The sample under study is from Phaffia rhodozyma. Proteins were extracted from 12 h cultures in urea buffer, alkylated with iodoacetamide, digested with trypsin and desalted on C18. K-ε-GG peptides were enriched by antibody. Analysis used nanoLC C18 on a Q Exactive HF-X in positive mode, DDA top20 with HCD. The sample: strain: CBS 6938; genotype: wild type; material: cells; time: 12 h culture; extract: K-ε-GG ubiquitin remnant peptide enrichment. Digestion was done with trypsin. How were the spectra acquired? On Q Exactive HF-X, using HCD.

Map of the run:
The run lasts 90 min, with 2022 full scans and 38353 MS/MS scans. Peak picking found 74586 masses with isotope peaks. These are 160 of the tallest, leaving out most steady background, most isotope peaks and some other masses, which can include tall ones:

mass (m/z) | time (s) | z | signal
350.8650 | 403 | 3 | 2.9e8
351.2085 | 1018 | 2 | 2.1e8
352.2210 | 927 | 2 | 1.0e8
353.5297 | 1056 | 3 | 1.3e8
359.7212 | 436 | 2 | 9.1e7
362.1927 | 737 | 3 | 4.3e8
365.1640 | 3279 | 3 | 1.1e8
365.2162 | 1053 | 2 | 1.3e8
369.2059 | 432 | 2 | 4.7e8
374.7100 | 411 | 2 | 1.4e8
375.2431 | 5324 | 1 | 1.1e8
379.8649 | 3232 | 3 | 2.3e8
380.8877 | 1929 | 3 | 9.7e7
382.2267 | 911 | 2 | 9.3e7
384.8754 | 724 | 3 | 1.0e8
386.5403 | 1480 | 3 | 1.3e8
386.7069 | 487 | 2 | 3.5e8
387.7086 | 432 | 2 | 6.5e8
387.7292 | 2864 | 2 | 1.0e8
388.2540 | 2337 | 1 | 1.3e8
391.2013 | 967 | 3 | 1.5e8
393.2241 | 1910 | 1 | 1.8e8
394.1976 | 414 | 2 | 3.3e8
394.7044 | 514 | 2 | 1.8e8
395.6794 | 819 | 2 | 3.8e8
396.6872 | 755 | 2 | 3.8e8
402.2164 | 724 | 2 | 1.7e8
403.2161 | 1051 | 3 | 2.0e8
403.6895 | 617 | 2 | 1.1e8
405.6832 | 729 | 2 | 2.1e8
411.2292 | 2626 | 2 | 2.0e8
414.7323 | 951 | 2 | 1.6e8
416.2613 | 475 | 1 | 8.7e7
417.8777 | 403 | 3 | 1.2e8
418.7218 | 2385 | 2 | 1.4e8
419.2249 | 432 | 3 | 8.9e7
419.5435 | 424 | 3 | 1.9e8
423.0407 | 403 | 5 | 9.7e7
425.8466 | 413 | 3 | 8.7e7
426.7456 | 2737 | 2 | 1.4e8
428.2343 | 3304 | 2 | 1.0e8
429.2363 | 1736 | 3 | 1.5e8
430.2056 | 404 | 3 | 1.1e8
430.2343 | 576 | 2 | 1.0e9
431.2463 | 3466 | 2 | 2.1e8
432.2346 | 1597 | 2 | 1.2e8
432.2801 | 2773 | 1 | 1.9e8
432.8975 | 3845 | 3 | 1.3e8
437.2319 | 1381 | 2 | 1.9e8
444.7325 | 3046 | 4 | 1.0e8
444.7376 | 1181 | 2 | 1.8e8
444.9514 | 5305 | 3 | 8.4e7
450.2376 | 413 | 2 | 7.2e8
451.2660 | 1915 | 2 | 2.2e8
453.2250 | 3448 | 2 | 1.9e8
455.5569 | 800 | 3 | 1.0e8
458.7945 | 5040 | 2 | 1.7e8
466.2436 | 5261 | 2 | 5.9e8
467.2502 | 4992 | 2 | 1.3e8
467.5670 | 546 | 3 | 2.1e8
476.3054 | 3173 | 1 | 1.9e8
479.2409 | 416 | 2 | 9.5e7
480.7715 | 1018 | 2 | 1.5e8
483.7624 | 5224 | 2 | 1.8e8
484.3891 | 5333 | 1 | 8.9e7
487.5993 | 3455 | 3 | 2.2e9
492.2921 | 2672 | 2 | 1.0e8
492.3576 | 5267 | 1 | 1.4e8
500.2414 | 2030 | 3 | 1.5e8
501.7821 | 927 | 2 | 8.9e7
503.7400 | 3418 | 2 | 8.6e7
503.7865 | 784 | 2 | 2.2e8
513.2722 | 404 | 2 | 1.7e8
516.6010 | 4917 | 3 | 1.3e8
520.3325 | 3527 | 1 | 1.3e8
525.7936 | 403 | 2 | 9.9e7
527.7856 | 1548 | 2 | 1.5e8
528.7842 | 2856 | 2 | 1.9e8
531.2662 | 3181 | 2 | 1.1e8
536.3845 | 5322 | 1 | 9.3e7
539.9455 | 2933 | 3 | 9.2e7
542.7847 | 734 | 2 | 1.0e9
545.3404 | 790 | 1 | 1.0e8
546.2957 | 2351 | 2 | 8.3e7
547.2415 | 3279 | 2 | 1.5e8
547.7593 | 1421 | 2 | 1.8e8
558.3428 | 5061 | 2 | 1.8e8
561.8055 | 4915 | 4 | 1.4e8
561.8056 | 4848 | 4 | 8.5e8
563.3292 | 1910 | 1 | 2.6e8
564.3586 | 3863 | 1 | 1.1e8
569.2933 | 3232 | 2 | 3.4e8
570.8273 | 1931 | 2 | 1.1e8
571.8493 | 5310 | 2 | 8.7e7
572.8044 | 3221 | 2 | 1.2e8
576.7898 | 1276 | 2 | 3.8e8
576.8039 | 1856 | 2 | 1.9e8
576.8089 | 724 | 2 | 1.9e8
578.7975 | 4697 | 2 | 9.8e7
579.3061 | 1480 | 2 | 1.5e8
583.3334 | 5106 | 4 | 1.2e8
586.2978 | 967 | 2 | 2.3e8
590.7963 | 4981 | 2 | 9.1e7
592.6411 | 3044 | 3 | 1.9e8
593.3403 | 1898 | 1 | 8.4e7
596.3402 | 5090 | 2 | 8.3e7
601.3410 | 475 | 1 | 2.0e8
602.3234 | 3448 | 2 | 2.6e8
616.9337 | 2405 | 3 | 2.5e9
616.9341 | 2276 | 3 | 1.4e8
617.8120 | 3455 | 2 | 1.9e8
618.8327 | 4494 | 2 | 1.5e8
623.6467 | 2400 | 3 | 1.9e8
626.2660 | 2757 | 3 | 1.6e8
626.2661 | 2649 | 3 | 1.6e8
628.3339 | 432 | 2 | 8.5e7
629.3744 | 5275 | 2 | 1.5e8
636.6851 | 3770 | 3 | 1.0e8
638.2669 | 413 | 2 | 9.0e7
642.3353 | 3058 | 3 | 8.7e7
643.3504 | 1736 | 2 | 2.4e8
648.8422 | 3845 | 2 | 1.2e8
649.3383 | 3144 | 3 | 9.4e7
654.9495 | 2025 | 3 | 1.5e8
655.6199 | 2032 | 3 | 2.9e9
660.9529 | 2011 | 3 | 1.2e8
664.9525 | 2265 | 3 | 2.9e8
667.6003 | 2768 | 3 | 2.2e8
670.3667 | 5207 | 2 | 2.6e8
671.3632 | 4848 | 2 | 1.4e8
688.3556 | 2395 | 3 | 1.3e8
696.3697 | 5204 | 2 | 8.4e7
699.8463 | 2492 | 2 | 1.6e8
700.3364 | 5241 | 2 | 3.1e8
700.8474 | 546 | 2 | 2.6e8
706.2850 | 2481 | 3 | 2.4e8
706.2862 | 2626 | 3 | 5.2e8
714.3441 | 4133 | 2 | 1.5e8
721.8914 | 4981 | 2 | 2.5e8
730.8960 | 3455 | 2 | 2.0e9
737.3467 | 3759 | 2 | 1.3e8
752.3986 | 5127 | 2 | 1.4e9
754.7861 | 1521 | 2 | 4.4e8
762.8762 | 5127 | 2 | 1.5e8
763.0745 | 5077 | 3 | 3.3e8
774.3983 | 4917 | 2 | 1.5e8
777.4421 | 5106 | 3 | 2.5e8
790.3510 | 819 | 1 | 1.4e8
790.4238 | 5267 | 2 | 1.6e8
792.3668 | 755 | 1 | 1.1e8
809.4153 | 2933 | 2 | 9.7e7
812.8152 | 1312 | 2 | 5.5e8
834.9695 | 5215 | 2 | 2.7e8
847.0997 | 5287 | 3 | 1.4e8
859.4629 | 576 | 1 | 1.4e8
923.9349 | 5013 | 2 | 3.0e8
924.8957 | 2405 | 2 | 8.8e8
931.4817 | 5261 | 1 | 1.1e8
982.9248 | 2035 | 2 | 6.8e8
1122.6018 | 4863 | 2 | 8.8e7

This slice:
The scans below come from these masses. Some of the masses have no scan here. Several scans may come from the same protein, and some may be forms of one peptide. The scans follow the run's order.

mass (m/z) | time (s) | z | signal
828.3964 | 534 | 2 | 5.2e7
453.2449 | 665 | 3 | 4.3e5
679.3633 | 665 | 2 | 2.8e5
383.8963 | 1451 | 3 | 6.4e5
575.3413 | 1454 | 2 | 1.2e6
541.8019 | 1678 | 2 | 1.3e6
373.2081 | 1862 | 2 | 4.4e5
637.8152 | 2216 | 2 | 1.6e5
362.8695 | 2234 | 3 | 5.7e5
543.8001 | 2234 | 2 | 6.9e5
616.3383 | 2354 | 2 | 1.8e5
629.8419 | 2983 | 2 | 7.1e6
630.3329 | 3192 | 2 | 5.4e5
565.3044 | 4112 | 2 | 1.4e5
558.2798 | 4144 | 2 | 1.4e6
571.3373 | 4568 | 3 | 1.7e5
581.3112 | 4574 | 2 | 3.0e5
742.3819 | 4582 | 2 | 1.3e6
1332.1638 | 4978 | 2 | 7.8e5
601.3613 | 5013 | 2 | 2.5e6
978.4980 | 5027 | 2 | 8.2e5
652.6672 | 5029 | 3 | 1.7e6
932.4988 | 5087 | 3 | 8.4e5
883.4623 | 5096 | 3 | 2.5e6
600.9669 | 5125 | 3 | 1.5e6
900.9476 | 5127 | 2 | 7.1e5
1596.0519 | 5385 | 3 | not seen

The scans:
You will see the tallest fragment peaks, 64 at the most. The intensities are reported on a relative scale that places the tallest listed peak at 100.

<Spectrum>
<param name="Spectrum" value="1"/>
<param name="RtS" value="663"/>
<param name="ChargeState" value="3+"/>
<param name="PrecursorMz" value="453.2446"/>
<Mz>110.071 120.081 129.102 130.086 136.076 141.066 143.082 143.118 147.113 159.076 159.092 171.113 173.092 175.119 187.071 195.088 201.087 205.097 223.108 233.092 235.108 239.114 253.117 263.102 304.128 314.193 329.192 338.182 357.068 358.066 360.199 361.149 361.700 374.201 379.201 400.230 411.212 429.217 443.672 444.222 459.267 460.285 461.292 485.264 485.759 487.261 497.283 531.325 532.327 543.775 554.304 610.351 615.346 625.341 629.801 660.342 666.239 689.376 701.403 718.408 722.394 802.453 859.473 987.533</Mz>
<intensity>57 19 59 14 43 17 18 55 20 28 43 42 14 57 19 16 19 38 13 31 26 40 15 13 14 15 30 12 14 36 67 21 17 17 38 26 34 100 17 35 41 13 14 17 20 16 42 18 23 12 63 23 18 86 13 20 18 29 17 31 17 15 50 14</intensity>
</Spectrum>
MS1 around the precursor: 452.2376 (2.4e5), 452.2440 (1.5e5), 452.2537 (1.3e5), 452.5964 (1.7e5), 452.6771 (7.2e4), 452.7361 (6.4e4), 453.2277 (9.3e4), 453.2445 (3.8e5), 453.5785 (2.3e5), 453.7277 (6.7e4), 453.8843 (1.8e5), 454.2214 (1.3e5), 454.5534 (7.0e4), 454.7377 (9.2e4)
Call: VAAEQGTK(+114.04)VGQR, high
Protein: RNA helicase (A0A0F7SGI6, Phaffia rhodozyma)
Assigned peaks: y(1) at 175.12, y(3) at 360.20, y(4) at 459.27, y(5) at 701.40, y(6) at 802.45, y(7) at 859.47, y(8) at 987.53, b(2) at 171.11, y(8)-H2O++ at 485.26, y(8)-NH3++ at 485.76, a(2) at 143.12

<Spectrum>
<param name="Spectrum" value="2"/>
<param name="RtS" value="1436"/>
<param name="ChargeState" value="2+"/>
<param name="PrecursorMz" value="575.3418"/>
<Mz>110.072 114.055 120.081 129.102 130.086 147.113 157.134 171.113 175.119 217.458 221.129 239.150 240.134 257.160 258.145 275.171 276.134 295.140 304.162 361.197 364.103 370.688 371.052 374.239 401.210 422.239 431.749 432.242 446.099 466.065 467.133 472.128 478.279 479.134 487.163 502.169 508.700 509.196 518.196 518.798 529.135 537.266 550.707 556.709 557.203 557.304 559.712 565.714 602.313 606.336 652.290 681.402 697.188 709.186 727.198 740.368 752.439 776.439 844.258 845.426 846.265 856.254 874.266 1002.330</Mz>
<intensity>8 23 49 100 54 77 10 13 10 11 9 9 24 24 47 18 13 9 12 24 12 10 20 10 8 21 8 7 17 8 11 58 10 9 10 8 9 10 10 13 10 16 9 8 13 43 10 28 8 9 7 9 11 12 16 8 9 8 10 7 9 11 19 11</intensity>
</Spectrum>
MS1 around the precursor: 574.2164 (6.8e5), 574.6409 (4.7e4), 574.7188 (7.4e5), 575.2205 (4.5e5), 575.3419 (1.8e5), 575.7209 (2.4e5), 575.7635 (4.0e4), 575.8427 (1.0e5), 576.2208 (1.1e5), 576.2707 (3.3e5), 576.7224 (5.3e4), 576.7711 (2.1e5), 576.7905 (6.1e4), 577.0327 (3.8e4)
Call: IGVQAHAVVQK, high
Protein: Perilipin (A0A0F7SR49, Phaffia rhodozyma)
Assigned peaks: y(1) at 147.11, y(2) at 275.17, y(3) at 374.24, y(6) at 681.40, y(7) at 752.44, y(10)++ at 518.80, b(2) at 171.11, b(6) at 606.34, b(8) at 776.44, y(1)-H2O at 129.10, y(1)-NH3 at 130.09, y(2)-H2O at 257.16, y(2)-NH3 at 258.15, y(8)-NH3++ at 432.24, Imm-H at 110.07

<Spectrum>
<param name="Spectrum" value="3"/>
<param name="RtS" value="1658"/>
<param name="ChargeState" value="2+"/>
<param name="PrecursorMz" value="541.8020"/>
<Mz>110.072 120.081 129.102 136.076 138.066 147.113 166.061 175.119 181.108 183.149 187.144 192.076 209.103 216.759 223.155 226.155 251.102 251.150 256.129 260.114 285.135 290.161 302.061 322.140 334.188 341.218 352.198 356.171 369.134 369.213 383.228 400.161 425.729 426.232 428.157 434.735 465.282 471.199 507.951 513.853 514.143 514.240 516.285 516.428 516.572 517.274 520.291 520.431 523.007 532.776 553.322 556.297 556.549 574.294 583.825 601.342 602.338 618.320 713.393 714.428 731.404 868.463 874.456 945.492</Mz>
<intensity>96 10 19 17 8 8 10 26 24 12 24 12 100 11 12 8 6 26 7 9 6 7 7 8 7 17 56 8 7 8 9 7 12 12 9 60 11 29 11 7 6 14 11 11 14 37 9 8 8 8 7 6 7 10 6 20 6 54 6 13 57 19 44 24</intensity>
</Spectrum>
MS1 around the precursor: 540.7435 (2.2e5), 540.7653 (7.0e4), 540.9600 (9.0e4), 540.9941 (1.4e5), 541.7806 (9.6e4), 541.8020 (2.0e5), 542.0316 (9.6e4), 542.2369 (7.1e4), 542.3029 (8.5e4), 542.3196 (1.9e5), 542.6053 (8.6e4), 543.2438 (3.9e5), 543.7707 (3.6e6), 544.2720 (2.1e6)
Call: TLHLTPTGSR, high
Protein: RNA helicase (A0A0F7SGI6, Phaffia rhodozyma)
Assigned peaks: y(1) at 175.12, y(5) at 517.27, y(6) at 618.32, y(7) at 731.40, y(8) at 868.46, y(8)++ at 434.74, b(3) at 352.20, b(4) at 465.28, y(7)-H2O at 713.39, y(8)-H2O++ at 425.73, b(3)-H2O at 334.19, a(2) at 187.14, internal LH-CO at 223.16, internal LH at 251.15, internal PTG at 256.13, Imm-H at 110.07, y(8)-H2O++ 13C at 426.23

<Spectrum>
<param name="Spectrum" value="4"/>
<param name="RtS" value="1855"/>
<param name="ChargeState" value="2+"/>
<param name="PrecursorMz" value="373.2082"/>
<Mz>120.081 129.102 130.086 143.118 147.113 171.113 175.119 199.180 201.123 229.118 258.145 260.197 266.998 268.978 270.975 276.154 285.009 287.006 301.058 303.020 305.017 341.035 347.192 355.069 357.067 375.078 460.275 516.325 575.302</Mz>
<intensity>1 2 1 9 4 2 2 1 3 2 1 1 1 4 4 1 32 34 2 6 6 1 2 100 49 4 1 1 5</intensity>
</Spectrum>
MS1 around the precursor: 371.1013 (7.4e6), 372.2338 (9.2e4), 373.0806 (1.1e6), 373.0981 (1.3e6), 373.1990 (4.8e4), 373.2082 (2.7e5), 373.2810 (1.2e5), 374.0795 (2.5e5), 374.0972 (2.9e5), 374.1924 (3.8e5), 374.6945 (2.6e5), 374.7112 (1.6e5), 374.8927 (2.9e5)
Call: GLDLAEK, medium or GIDLAEK, very low
I/L variants: identical fragment masses.
Protein: Perilipin (A0A0F7SR49, Phaffia rhodozyma)
Assigned peaks, assuming the first: y(1) at 147.11, y(2) at 276.15, y(3) at 347.19, y(4) at 460.28, y(5) at 575.30, b(2) at 171.11, y(1)-H2O at 129.10, y(1)-NH3 at 130.09, a(2) at 143.12, a(3) at 258.15

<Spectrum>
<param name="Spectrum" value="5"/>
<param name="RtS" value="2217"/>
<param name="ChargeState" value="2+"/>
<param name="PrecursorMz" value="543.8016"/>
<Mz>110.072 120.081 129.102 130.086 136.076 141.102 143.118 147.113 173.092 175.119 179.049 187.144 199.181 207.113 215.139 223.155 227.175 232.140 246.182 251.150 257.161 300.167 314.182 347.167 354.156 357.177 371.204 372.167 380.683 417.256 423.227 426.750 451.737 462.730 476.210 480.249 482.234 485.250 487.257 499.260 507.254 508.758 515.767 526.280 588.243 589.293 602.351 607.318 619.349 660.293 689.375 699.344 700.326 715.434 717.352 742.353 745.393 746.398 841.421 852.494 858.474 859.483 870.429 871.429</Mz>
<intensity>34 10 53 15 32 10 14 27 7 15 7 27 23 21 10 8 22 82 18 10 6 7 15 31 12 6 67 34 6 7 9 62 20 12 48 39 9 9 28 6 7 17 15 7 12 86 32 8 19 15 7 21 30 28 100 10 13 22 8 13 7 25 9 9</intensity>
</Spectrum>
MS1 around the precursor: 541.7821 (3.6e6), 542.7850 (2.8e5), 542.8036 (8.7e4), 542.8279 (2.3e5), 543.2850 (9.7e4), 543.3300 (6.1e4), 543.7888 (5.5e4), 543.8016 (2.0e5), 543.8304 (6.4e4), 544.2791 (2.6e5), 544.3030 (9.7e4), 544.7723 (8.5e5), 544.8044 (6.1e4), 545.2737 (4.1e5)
Call: AYHLAEGVVK, high
Protein: Perilipin (A0A0F7SR49, Phaffia rhodozyma)
Assigned peaks: y(1) at 147.11, y(2) at 246.18, y(6) at 602.35, y(7) at 715.43, y(8) at 852.49, y(8)++ at 426.75, b(3) at 372.17, b(4) at 485.25, b(7) at 742.35, b(8) at 841.42, y(1)-H2O at 129.10, y(1)-NH3 at 130.09, b(3)-H2O at 354.16, a(2) at 207.11, internal AEGV at 357.18, Imm-H at 110.07, Imm-Y at 136.08

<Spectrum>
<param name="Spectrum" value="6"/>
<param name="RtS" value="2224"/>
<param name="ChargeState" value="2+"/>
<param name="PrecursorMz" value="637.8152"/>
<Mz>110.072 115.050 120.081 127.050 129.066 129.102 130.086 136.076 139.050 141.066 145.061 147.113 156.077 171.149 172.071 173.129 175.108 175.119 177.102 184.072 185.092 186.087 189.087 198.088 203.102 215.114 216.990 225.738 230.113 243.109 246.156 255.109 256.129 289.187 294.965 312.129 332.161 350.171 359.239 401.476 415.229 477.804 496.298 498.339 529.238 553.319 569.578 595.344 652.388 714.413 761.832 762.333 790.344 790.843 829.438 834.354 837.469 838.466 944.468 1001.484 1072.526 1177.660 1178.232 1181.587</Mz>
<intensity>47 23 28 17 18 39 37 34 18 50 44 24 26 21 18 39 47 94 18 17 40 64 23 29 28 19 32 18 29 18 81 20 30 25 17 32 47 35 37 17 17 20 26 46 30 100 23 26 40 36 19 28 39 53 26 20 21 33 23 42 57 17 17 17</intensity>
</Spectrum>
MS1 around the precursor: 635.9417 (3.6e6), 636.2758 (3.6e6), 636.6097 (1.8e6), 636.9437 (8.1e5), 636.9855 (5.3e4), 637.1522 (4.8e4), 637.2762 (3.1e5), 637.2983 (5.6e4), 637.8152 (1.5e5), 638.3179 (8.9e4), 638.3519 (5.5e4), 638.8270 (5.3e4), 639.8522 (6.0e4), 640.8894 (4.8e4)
Call: TTAGDDSEPILR, high
Protein: RNA helicase (A0A0F7SGI6, Phaffia rhodozyma)
Assigned peaks: y(1) at 175.12, y(4) at 498.34, y(6) at 714.41, y(7) at 829.44, y(8) at 944.47, y(9) at 1001.48, y(10) at 1072.53, b(2) at 203.10, b(2)-H2O at 185.09, b(3)-H2O at 256.13, a(2) at 175.11, internal TAG at 230.11

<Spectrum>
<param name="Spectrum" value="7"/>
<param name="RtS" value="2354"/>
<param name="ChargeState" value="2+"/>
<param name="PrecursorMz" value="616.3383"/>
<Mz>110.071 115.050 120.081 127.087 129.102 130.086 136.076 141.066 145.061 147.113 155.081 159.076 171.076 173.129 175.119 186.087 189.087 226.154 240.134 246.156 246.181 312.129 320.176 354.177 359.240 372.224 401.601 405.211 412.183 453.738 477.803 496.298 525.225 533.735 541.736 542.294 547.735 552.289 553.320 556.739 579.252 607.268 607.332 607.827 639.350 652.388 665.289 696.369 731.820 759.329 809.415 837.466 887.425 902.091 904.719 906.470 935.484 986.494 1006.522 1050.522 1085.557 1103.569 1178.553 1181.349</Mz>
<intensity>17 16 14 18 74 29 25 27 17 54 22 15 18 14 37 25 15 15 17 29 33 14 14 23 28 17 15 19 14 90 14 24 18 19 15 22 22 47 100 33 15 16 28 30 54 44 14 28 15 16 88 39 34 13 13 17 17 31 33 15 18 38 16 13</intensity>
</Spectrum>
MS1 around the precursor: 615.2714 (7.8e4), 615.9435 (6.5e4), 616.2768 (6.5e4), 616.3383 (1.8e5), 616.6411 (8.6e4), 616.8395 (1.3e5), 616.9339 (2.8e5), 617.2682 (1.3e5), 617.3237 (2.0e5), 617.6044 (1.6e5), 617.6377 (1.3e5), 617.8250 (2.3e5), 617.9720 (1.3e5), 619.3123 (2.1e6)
Call: KPADQAFEVVK, high
Protein: Perilipin (A0A0F7SR49, Phaffia rhodozyma)
Assigned peaks: y(1) at 147.11, y(2) at 246.18, y(8) at 935.48, y(9) at 1006.52, y(10) at 1103.57, y(10)++ at 552.29, b(2) at 226.15, b(8) at 887.43, b(9) at 986.49, b(10) at 1085.56, y(1)-H2O at 129.10, y(1)-NH3 at 130.09, p-H2O++ at 607.33, p-NH3++ at 607.83, internal PADQ at 412.18, Imm-F at 120.08

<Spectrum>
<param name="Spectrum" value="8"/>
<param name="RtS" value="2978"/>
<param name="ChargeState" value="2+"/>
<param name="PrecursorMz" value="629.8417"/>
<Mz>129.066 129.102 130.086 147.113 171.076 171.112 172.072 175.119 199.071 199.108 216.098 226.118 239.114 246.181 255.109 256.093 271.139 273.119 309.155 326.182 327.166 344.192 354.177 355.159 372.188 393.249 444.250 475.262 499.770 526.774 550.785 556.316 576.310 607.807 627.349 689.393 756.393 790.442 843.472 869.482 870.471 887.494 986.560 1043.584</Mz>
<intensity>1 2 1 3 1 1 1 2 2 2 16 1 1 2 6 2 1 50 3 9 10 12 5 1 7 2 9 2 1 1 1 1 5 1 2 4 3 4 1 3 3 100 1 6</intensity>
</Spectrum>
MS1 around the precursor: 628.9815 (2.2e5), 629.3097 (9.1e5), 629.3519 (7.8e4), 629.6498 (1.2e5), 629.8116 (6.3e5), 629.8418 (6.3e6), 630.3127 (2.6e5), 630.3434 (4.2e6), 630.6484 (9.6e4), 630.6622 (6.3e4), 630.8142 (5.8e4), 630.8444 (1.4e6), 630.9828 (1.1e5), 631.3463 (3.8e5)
Call: TNGVPTLTSVNR, high
Protein: Perilipin (A0A0F7SR49, Phaffia rhodozyma)
Assigned peaks: y(1) at 175.12, y(4) at 475.26, y(5) at 576.31, y(6) at 689.39, y(7) at 790.44, y(8) at 887.49, y(8)++ at 444.25, y(9) at 986.56, y(10) at 1043.58, b(2) at 216.10, b(3) at 273.12, b(4) at 372.19, y(8)-H2O at 869.48, y(8)-NH3 at 870.47, b(2)-NH3 at 199.07, b(3)-H2O at 255.11, b(3)-NH3 at 256.09, b(4)-H2O at 354.18, b(4)-NH3 at 355.16, a(4) at 344.19, internal PT-CO at 171.11, internal NG at 172.07, internal PT at 199.11, internal NGV at 271.14

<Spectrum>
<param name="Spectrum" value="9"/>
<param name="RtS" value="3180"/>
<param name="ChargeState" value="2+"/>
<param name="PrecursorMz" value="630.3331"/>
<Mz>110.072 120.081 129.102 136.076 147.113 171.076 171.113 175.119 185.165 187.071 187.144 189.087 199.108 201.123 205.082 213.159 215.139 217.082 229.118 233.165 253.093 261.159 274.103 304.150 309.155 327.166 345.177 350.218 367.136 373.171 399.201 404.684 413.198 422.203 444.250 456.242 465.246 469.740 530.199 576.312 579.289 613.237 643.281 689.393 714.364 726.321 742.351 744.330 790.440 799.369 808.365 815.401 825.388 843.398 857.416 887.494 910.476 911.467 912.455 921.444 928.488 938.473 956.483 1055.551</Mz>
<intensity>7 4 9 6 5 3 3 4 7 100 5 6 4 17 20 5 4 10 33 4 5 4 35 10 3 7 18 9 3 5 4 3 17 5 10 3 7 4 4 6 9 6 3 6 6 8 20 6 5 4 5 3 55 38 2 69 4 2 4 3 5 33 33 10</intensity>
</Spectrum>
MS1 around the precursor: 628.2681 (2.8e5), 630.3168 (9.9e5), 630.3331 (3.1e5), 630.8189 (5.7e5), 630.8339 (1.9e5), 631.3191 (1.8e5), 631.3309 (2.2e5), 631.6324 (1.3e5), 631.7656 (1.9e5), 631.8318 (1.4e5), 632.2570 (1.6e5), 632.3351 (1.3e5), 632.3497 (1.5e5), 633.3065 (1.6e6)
Relative to scan 8, this peptide measures about 0.98 Da heavier. Recurring here: scan 8's y(1), y(5), y(6), y(7), y(8) and y(8)++. Moved by the same mass: scan 8's b(2) to 217.08, b(3) to 274.10, b(4) to 373.17.
Call: TN(+0.98)GVPTLTSVNR, high
Protein: Perilipin (A0A0F7SR49, Phaffia rhodozyma)
Assigned peaks: y(1) at 175.12, y(5) at 576.31, y(6) at 689.39, y(7) at 790.44, y(8) at 887.49, y(8)++ at 444.25, b(2) at 217.08, b(3) at 274.10, b(4) at 373.17, a(2) at 189.09, a(4) at 345.18

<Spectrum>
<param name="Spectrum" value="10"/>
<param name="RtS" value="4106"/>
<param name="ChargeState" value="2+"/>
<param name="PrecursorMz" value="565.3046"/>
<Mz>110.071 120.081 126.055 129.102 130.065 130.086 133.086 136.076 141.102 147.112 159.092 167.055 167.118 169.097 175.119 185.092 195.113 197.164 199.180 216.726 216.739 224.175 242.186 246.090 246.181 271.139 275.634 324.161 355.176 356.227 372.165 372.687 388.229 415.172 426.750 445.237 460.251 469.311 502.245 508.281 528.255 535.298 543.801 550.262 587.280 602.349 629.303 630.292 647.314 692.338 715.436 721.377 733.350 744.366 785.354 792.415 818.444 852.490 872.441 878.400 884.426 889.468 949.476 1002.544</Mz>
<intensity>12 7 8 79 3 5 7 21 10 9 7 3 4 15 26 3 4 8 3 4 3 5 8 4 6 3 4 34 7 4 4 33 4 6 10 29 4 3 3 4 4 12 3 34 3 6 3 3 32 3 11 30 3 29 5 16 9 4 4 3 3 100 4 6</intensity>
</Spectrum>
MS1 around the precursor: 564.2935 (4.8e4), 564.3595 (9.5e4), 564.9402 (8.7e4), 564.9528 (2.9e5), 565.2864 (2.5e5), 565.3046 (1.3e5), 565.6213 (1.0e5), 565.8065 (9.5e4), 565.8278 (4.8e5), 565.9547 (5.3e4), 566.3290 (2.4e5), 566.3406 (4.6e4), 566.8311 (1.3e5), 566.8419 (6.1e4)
Call: (+43.01)-AYHLAEGVVK, very low
Protein: Perilipin (A0A0F7SR49, Phaffia rhodozyma), if the peptide is right
Assigned peaks: y(1) at 147.11, y(2) at 246.18, y(6) at 602.35, y(7) at 715.44, y(8) at 852.49, y(8)++ at 426.75, y(9)++ at 508.28, b(3) at 415.17, b(4) at 528.26, b(7) at 785.35, b(8) at 884.43, y(1)-H2O at 129.10, y(1)-NH3 at 130.09, Imm-H at 110.07, Imm-Y at 136.08

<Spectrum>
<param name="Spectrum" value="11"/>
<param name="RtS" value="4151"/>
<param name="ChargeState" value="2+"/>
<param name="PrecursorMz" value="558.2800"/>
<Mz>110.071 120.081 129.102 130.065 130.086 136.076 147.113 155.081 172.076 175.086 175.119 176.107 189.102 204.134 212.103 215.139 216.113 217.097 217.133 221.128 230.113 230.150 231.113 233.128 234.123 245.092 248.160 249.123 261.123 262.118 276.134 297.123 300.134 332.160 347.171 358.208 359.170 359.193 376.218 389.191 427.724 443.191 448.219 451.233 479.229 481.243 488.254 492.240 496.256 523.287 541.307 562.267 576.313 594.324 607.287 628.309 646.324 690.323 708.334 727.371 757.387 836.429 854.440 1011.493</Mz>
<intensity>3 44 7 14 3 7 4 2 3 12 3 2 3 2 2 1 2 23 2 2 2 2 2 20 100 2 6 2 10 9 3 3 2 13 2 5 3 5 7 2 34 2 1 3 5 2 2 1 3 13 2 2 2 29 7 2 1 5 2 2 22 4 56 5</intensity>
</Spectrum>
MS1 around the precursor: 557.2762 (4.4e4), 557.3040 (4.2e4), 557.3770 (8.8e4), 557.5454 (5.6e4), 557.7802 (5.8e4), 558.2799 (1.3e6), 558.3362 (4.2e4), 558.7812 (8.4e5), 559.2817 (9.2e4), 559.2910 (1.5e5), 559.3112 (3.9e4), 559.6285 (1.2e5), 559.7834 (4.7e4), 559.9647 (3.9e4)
Call: NFPYAFQTK, high
Protein: Perilipin (A0A0F7SR49, Phaffia rhodozyma)
Assigned peaks: y(1) at 147.11, y(2) at 248.16, y(3) at 376.22, y(4) at 523.29, y(5) at 594.32, y(6) at 757.39, y(7) at 854.44, y(7)++ at 427.72, b(2) at 262.12, b(3) at 359.17, y(1)-H2O at 129.10, y(1)-NH3 at 130.09, y(2)-H2O at 230.15, y(3)-H2O at 358.21, y(3)-NH3 at 359.19, y(5)-H2O at 576.31, y(7)-H2O at 836.43, b(2)-NH3 at 245.09, a(2) at 234.12, internal QT-H2O at 212.10, internal QT at 230.11, internal PY-CO at 233.13, internal PY at 261.12, internal FQ at 276.13, internal PYA at 332.16, internal AFQ at 347.17, internal AFQT at 448.22, internal FPYA at 479.23, internal PYAFQ at 607.29, internal PYAFQT at 708.33, Imm-F at 120.08, Imm-Y at 136.08

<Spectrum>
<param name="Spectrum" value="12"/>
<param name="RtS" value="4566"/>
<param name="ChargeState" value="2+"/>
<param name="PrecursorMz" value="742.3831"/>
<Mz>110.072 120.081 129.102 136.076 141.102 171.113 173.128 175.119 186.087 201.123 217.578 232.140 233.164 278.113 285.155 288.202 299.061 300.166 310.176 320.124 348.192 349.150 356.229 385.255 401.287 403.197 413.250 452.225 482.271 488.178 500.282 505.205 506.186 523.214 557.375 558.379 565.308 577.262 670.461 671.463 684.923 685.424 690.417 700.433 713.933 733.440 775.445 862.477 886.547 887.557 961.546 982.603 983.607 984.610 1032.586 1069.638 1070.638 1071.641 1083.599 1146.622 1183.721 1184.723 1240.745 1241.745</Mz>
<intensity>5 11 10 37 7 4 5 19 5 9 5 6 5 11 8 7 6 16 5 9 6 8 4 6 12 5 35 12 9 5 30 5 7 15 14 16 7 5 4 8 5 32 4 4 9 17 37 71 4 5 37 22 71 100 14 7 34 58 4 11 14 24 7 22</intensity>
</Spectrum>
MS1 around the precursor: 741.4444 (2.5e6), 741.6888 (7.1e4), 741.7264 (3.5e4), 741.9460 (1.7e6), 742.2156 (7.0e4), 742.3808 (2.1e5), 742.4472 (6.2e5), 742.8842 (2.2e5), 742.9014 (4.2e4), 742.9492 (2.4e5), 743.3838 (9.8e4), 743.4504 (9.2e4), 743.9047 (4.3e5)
Call: SSYNAVSPILGYGR, high
Protein: Perilipin (A0A0F7SR49, Phaffia rhodozyma)
Assigned peaks: y(1) at 175.12, y(2) at 232.14, y(4) at 452.23, y(5) at 565.31, y(7) at 775.45, y(8) at 862.48, y(9) at 961.55, y(10) at 1032.59, y(11) at 1146.62, b(5) at 523.21, b(3)-H2O at 320.12, b(5)-H2O at 505.21, b(5)-NH3 at 506.19, internal GYG at 278.11, internal NAV at 285.16, internal YNA at 349.15, Imm-Y at 136.08

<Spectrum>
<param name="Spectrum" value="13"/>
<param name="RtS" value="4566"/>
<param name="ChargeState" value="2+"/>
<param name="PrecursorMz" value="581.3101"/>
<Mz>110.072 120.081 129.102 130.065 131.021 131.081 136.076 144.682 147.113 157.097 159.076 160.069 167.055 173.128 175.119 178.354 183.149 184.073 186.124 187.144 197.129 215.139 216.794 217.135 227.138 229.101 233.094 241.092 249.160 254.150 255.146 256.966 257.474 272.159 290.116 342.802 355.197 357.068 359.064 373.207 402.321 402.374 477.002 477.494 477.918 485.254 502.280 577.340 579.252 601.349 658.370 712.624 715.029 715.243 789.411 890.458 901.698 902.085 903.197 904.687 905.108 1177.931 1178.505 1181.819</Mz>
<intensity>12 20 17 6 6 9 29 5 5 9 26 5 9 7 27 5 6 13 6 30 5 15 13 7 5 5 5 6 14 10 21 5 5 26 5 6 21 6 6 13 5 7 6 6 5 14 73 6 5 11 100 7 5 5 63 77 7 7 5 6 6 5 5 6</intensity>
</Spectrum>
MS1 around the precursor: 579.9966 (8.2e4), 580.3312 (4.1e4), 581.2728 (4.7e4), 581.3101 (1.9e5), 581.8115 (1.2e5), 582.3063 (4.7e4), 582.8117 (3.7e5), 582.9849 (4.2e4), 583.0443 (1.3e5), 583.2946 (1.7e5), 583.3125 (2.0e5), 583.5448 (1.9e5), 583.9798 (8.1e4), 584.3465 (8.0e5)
Call: TGLTMGVPMVR, high
Protein: ATPase, vacuolar ER assembly factor, Vma12 (A0A0F7SSU7, Phaffia rhodozyma)
Assigned peaks: y(1) at 175.12, y(4) at 502.28, y(5) at 601.35, y(6) at 658.37, y(7) at 789.41, y(8) at 890.46, b(2) at 159.08, b(3) at 272.16, b(4) at 373.21, y(4)-NH3 at 485.25, b(3)-H2O at 254.15, b(4)-H2O at 355.20, a(2) at 131.08, internal GV-CO at 129.10, internal GV at 157.10, internal LT-CO at 187.14, internal VP at 197.13, internal LT at 215.14, internal PM at 229.10, internal TM at 233.09, internal TMG at 290.12

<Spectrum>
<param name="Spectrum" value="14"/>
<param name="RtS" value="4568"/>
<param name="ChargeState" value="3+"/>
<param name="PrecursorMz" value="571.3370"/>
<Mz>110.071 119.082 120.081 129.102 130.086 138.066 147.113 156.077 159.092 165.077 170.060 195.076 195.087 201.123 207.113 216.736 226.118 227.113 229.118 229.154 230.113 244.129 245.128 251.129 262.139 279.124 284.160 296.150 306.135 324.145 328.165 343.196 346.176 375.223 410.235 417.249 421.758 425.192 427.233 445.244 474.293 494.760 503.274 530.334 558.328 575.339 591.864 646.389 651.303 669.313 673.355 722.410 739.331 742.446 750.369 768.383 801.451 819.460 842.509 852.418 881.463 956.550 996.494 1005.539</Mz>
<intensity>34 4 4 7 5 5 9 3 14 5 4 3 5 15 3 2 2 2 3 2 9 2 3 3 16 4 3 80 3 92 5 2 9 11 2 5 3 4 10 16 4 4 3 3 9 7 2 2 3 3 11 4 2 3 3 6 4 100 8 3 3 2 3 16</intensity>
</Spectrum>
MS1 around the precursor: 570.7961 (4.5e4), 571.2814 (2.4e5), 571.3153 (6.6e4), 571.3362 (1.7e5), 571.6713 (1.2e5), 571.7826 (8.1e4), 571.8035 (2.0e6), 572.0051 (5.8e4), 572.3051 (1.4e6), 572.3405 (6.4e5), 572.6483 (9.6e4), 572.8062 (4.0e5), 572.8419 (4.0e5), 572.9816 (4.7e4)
Call: DLSTLLLAKDK(+114.04)PVGK, low or DLSTLLLAK(+114.04)DKPVGK, very low
The fragments leave the site open.
Protein: Perilipin (A0A0F7SR49, Phaffia rhodozyma)
Assigned peaks, assuming the first: y(1) at 147.11, y(8) at 956.55, y(10)++ at 591.86, y(13)++ at 742.45, b(2) at 229.12, y(1)-H2O at 129.10, y(1)-NH3 at 130.09, a(2) at 201.12
Further peaks fit a co-eluting peptide: HWPFTVIDK [z=2] - y(2) at 262.14, b(2) at 324.15, y(3) at 375.22, y(4) at 474.29, y(5) at 575.34, b(5) at 669.31, y(6) at 722.41, b(6) at 768.38, y(7) at 819.46, b(7) at 881.46, b(8) at 996.49, y(8) at 1005.54

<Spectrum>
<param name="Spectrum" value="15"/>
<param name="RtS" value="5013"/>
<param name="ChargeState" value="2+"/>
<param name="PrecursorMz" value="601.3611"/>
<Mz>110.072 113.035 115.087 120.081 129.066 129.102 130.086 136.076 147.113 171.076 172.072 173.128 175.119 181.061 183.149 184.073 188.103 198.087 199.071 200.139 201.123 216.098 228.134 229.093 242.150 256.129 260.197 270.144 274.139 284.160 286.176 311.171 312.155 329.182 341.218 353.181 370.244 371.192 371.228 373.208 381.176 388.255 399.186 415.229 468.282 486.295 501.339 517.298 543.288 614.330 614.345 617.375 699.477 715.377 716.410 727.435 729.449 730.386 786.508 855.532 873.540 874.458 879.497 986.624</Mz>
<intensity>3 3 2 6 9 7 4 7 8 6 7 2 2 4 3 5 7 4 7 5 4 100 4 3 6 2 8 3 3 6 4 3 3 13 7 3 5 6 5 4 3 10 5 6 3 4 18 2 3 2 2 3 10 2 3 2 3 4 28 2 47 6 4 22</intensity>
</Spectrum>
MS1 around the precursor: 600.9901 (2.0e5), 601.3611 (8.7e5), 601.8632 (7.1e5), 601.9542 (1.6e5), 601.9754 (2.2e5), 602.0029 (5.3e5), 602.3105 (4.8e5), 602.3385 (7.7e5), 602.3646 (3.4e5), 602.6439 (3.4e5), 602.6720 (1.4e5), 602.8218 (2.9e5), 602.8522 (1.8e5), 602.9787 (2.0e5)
Call: TNLSSVVLQLK, high
Protein: RNA helicase (A0A0F7SGI6, Phaffia rhodozyma)
Assigned peaks: y(1) at 147.11, y(2) at 260.20, y(3) at 388.26, y(4) at 501.34, y(6) at 699.48, y(7) at 786.51, y(8) at 873.54, y(9) at 986.62, b(2) at 216.10, b(3) at 329.18, y(1)-H2O at 129.10, y(1)-NH3 at 130.09, y(3)-H2O at 370.24, y(3)-NH3 at 371.23, y(8)-H2O at 855.53, b(2)-H2O at 198.09, b(2)-NH3 at 199.07, b(3)-H2O at 311.17, b(3)-NH3 at 312.16, b(4)-NH3 at 399.19, a(2) at 188.10, internal LS-CO at 173.13, internal NL-CO at 200.14, internal LS at 201.12, internal NL at 228.13, internal LQ at 242.15, internal SSV-H2O at 256.13, internal SSV at 274.14, internal SVV at 286.18, internal VLQ at 341.22, internal SSVV at 373.21

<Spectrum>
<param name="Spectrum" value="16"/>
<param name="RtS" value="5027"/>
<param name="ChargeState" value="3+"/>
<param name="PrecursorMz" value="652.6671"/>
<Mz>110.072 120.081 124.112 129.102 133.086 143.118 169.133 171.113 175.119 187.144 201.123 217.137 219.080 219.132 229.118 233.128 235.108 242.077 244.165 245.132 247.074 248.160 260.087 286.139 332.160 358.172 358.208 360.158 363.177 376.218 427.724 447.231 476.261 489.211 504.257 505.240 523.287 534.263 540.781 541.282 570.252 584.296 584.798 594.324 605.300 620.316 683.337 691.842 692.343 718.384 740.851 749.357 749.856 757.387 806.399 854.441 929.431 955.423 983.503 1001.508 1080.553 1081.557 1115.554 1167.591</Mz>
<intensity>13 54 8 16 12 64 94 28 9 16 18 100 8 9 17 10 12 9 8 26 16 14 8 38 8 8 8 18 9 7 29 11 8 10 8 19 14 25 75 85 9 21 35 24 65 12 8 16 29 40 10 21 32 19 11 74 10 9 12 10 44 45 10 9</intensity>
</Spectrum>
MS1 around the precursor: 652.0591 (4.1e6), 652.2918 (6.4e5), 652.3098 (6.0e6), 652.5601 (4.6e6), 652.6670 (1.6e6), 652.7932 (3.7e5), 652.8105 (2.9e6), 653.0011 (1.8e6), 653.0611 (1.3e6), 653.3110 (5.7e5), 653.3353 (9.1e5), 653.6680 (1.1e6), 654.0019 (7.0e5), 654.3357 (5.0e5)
Compared with scan 11, the neutral mass is about 840.43 Da heavier. Recurring here: that scan's y(2), y(3), y(4), y(5), y(6), y(7) and y(7)++.
Call: GLDLAEK(+114.04)NFPYAFQTK, high
Protein: Perilipin (A0A0F7SR49, Phaffia rhodozyma)
Assigned peaks: y(2) at 248.16, y(3) at 376.22, y(4) at 523.29, y(5) at 594.32, y(6) at 757.39, y(7) at 854.44, y(7)++ at 427.72, y(8) at 1001.51, y(9) at 1115.55, b(2) at 171.11, b(3) at 286.14, y(1)-H2O at 129.10, y(3)-H2O at 358.21, y(8)-H2O at 983.50, a(2) at 143.12, internal PYA at 332.16, internal K(+114.04)NF at 504.26, Imm-F at 120.08

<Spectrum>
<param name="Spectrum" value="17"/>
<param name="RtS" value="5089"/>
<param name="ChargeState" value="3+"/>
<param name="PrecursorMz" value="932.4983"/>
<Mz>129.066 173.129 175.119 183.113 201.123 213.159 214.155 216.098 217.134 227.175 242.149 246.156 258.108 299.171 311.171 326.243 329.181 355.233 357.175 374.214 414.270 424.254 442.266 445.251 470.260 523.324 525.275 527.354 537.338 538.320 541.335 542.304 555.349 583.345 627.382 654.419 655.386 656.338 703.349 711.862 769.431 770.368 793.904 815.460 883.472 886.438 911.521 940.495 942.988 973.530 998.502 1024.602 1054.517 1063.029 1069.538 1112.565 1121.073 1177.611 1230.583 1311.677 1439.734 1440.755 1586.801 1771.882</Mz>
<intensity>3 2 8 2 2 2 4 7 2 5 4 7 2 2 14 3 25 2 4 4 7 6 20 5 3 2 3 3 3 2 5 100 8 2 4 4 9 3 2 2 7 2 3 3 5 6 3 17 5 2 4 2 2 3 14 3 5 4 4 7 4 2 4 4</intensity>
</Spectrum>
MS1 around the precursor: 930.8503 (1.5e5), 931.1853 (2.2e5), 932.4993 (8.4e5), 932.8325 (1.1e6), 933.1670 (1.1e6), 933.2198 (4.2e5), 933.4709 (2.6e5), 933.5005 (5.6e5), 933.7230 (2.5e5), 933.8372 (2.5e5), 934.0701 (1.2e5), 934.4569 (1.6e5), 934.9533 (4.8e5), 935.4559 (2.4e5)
Call: LSQILVEQLGQFQK(+114.04)EGNNIPAQAR, high
Protein: Perilipin (A0A0F7SR49, Phaffia rhodozyma)
Assigned peaks: y(1) at 175.12, y(2) at 246.16, y(3) at 374.21, y(4) at 445.25, y(5) at 542.30, y(6) at 655.39, y(7) at 769.43, y(8) at 883.47, y(9) at 940.50, y(10) at 1069.54, y(11) at 1311.68, y(11)++ at 656.34, y(12) at 1439.73, y(13) at 1586.80, y(13)++ at 793.90, y(15) at 1771.88, y(15)++ at 886.44, y(16)++ at 942.99, y(19)++ at 1121.07, y(20)++ at 1177.61, b(2) at 201.12, b(3) at 329.18, b(4) at 442.27, b(5) at 555.35, b(6) at 654.42, b(8) at 911.52, b(9) at 1024.60, y(5)-NH3 at 525.28, y(12)-NH3++ at 711.86, y(17)-NH3++ at 998.50, y(18)-NH3++ at 1063.03, y(19)-NH3++ at 1112.57, b(2)-H2O at 183.11, b(3)-H2O at 311.17, b(4)-H2O at 424.25, b(5)-H2O at 537.34, b(5)-NH3 at 538.32, a(2) at 173.13, a(4) at 414.27, a(5) at 527.35, internal LV at 213.16, internal QI-CO at 214.16, internal SQ at 216.10, internal IL at 227.18, internal QI at 242.15, internal EQ at 258.11, internal QLG at 299.17, internal ILV at 326.24, internal QIL at 355.23, internal VEQ at 357.18, internal LVEQ at 470.26

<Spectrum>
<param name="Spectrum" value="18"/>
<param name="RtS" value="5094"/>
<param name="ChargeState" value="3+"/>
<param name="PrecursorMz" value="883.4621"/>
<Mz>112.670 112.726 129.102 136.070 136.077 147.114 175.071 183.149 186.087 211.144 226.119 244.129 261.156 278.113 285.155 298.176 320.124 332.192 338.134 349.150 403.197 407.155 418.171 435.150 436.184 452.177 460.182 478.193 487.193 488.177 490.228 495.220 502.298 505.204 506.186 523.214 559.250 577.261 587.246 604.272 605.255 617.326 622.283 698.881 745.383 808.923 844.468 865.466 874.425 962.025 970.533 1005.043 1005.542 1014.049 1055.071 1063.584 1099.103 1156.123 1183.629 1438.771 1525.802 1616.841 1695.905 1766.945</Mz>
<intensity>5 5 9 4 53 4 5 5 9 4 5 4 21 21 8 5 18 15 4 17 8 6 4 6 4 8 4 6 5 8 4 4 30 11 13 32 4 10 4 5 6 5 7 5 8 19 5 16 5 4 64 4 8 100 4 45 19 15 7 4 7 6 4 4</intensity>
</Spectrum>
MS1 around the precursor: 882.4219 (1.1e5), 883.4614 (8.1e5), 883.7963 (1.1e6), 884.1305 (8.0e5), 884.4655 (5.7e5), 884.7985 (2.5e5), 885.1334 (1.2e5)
Call: SSYNAVSPILGYGRPVIEGADGLANK, high
Protein: Perilipin (A0A0F7SR49, Phaffia rhodozyma)
Assigned peaks: y(1) at 147.11, y(2) at 261.16, y(3) at 332.19, y(5) at 502.30, y(6) at 617.33, y(8) at 745.38, y(9) at 874.43, y(12) at 1183.63, y(14)++ at 698.88, y(16) at 1616.84, y(16)++ at 808.92, y(17)++ at 865.47, y(19)++ at 970.53, y(20)++ at 1014.05, y(21)++ at 1063.58, y(22)++ at 1099.10, y(23)++ at 1156.12, b(2) at 175.07, b(3) at 338.13, b(4) at 452.18, b(5) at 523.21, b(6) at 622.28, y(1)-H2O at 129.10, y(2)-NH3 at 244.13, y(19)-NH3++ at 962.03, y(20)-H2O++ at 1005.04, y(20)-NH3++ at 1005.54, y(21)-NH3++ at 1055.07, b(3)-H2O at 320.12, b(4)-NH3 at 435.15, b(5)-H2O at 505.20, b(5)-NH3 at 506.19, b(6)-H2O at 604.27, b(6)-NH3 at 605.26, a(5) at 495.22, internal PI-CO at 183.15, internal NA at 186.09, internal PI at 211.14, internal YN at 278.11, internal NAV at 285.16, internal SPI at 298.18, internal YNA at 349.15, internal SYNA at 436.18, Imm-Y at 136.08

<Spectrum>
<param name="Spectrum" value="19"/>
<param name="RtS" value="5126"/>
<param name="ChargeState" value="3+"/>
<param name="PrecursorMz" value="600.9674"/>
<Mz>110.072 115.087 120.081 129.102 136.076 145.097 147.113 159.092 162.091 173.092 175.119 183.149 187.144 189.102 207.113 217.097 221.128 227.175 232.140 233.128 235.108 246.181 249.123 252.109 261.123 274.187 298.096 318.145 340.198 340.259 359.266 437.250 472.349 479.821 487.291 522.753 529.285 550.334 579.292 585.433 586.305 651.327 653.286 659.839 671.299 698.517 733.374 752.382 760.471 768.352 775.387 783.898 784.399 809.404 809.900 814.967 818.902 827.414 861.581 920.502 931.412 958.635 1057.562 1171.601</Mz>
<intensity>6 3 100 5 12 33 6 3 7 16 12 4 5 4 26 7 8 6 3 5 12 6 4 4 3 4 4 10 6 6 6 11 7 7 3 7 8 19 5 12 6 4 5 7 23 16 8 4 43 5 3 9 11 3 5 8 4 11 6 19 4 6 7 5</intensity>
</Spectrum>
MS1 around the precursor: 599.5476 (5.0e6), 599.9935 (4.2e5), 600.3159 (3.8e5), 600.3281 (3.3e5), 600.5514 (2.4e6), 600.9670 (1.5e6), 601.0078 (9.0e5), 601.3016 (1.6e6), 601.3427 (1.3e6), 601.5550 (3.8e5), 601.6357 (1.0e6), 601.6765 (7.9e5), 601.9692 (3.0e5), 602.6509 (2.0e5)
Call: FSTFFNHC(+57.02)PILYVR, high
Protein: RNA helicase (A0A0F7SGI6, Phaffia rhodozyma)
Assigned peaks: y(1) at 175.12, y(2) at 274.19, y(3) at 437.25, y(4) at 550.33, y(6) at 760.47, y(7) at 920.50, y(8) at 1057.56, y(8)++ at 529.29, y(9) at 1171.60, y(9)++ at 586.31, y(10)++ at 659.84, y(11)++ at 733.37, y(12)++ at 783.90, y(13)++ at 827.41, b(2) at 235.11, y(10)-NH3++ at 651.33, y(12)-NH3++ at 775.39, y(13)-NH3++ at 818.90, b(2)-H2O at 217.10, b(3)-H2O at 318.15, a(2) at 207.11, internal TF-CO at 221.13, internal IL at 227.18, internal TF at 249.12, internal NH at 252.11, internal HC(+57.02) at 298.10, internal PILY at 487.29, Imm-H at 110.07, Imm-F at 120.08, Imm-Y at 136.08, y(12)++ 13C at 784.40

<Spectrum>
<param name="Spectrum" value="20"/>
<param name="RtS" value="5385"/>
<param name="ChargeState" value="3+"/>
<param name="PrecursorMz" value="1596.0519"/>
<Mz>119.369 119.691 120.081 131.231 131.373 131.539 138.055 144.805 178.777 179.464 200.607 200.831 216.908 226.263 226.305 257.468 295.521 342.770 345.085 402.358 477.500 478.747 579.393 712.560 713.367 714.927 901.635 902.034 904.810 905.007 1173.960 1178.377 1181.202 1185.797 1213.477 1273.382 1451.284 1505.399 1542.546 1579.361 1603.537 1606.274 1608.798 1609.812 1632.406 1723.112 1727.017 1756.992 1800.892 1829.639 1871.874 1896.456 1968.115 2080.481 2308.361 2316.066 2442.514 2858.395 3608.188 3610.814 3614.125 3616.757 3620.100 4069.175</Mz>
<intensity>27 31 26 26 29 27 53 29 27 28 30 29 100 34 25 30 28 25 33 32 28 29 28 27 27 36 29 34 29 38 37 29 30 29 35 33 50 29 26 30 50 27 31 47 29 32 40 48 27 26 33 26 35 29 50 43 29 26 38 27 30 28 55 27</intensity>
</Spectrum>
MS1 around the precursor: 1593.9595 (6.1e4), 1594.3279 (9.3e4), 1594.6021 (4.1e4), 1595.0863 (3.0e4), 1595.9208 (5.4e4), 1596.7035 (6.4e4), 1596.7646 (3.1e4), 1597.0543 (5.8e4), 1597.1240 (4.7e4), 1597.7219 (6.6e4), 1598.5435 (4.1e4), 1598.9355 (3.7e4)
Call: unassigned

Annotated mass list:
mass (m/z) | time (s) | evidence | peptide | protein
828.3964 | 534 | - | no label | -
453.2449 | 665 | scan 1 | VAAEQGTK(+114.04)VGQR | RNA helicase (A0A0F7SGI6)
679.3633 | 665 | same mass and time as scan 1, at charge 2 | VAAEQGTK(+114.04)VGQR | RNA helicase (A0A0F7SGI6)
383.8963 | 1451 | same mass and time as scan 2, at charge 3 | IGVQAHAVVQK | Perilipin (A0A0F7SR49)
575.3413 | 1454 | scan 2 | IGVQAHAVVQK | Perilipin (A0A0F7SR49)
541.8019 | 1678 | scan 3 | TLHLTPTGSR | RNA helicase (A0A0F7SGI6)
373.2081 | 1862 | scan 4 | GLDLAEK (I or L uncertain) | Perilipin (A0A0F7SR49)
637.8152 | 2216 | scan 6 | TTAGDDSEPILR | RNA helicase (A0A0F7SGI6)
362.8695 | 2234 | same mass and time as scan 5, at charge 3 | AYHLAEGVVK | Perilipin (A0A0F7SR49)
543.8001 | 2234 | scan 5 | AYHLAEGVVK | Perilipin (A0A0F7SR49)
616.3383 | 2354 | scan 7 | KPADQAFEVVK | Perilipin (A0A0F7SR49)
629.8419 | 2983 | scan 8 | TNGVPTLTSVNR | Perilipin (A0A0F7SR49)
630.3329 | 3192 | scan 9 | TN(+0.98)GVPTLTSVNR | Perilipin (A0A0F7SR49)
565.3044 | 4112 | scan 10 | (+43.01)-AYHLAEGVVK (only a guess) | Perilipin (A0A0F7SR49), if the peptide is right
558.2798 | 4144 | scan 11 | NFPYAFQTK | Perilipin (A0A0F7SR49)
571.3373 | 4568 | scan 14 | DLSTLLLAKDK(+114.04)PVGK (site uncertain) | Perilipin (A0A0F7SR49)
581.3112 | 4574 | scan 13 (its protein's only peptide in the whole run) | TGLTMGVPMVR | ATPase, vacuolar ER assembly factor, Vma12 (A0A0F7SSU7) (rests on one peptide)
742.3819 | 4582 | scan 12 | SSYNAVSPILGYGR | Perilipin (A0A0F7SR49)
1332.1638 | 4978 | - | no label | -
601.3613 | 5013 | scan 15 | TNLSSVVLQLK | RNA helicase (A0A0F7SGI6)
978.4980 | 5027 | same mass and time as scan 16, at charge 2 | GLDLAEK(+114.04)NFPYAFQTK | Perilipin (A0A0F7SR49)
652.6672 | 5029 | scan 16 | GLDLAEK(+114.04)NFPYAFQTK | Perilipin (A0A0F7SR49)
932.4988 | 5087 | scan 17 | LSQILVEQLGQFQK(+114.04)EGNNIPAQAR | Perilipin (A0A0F7SR49)
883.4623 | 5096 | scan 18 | SSYNAVSPILGYGRPVIEGADGLANK | Perilipin (A0A0F7SR49)
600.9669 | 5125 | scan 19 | FSTFFNHC(+57.02)PILYVR | RNA helicase (A0A0F7SGI6)
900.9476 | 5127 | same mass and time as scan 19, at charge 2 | FSTFFNHC(+57.02)PILYVR | RNA helicase (A0A0F7SGI6)
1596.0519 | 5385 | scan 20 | no label | -

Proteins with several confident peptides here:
- Scans 1, 3, 6, 15 and 19: 5 peptides of RNA helicase (A0A0F7SGI6, Phaffia rhodozyma). These scans cover residues 195-206, 303-316, 502-512, 549-558 and 679-690 of its 771 residues.
- Scans 2, 4, 5, 7, 8, 9, 11, 12, 14, 16, 17 and 18: 11 peptides of Perilipin (A0A0F7SR49, Phaffia rhodozyma). These scans cover residues 11-22, 49-100, 110-120, 127-137, 174-197 and 206-220 of its 286 residues. Scan 10 may belong here too.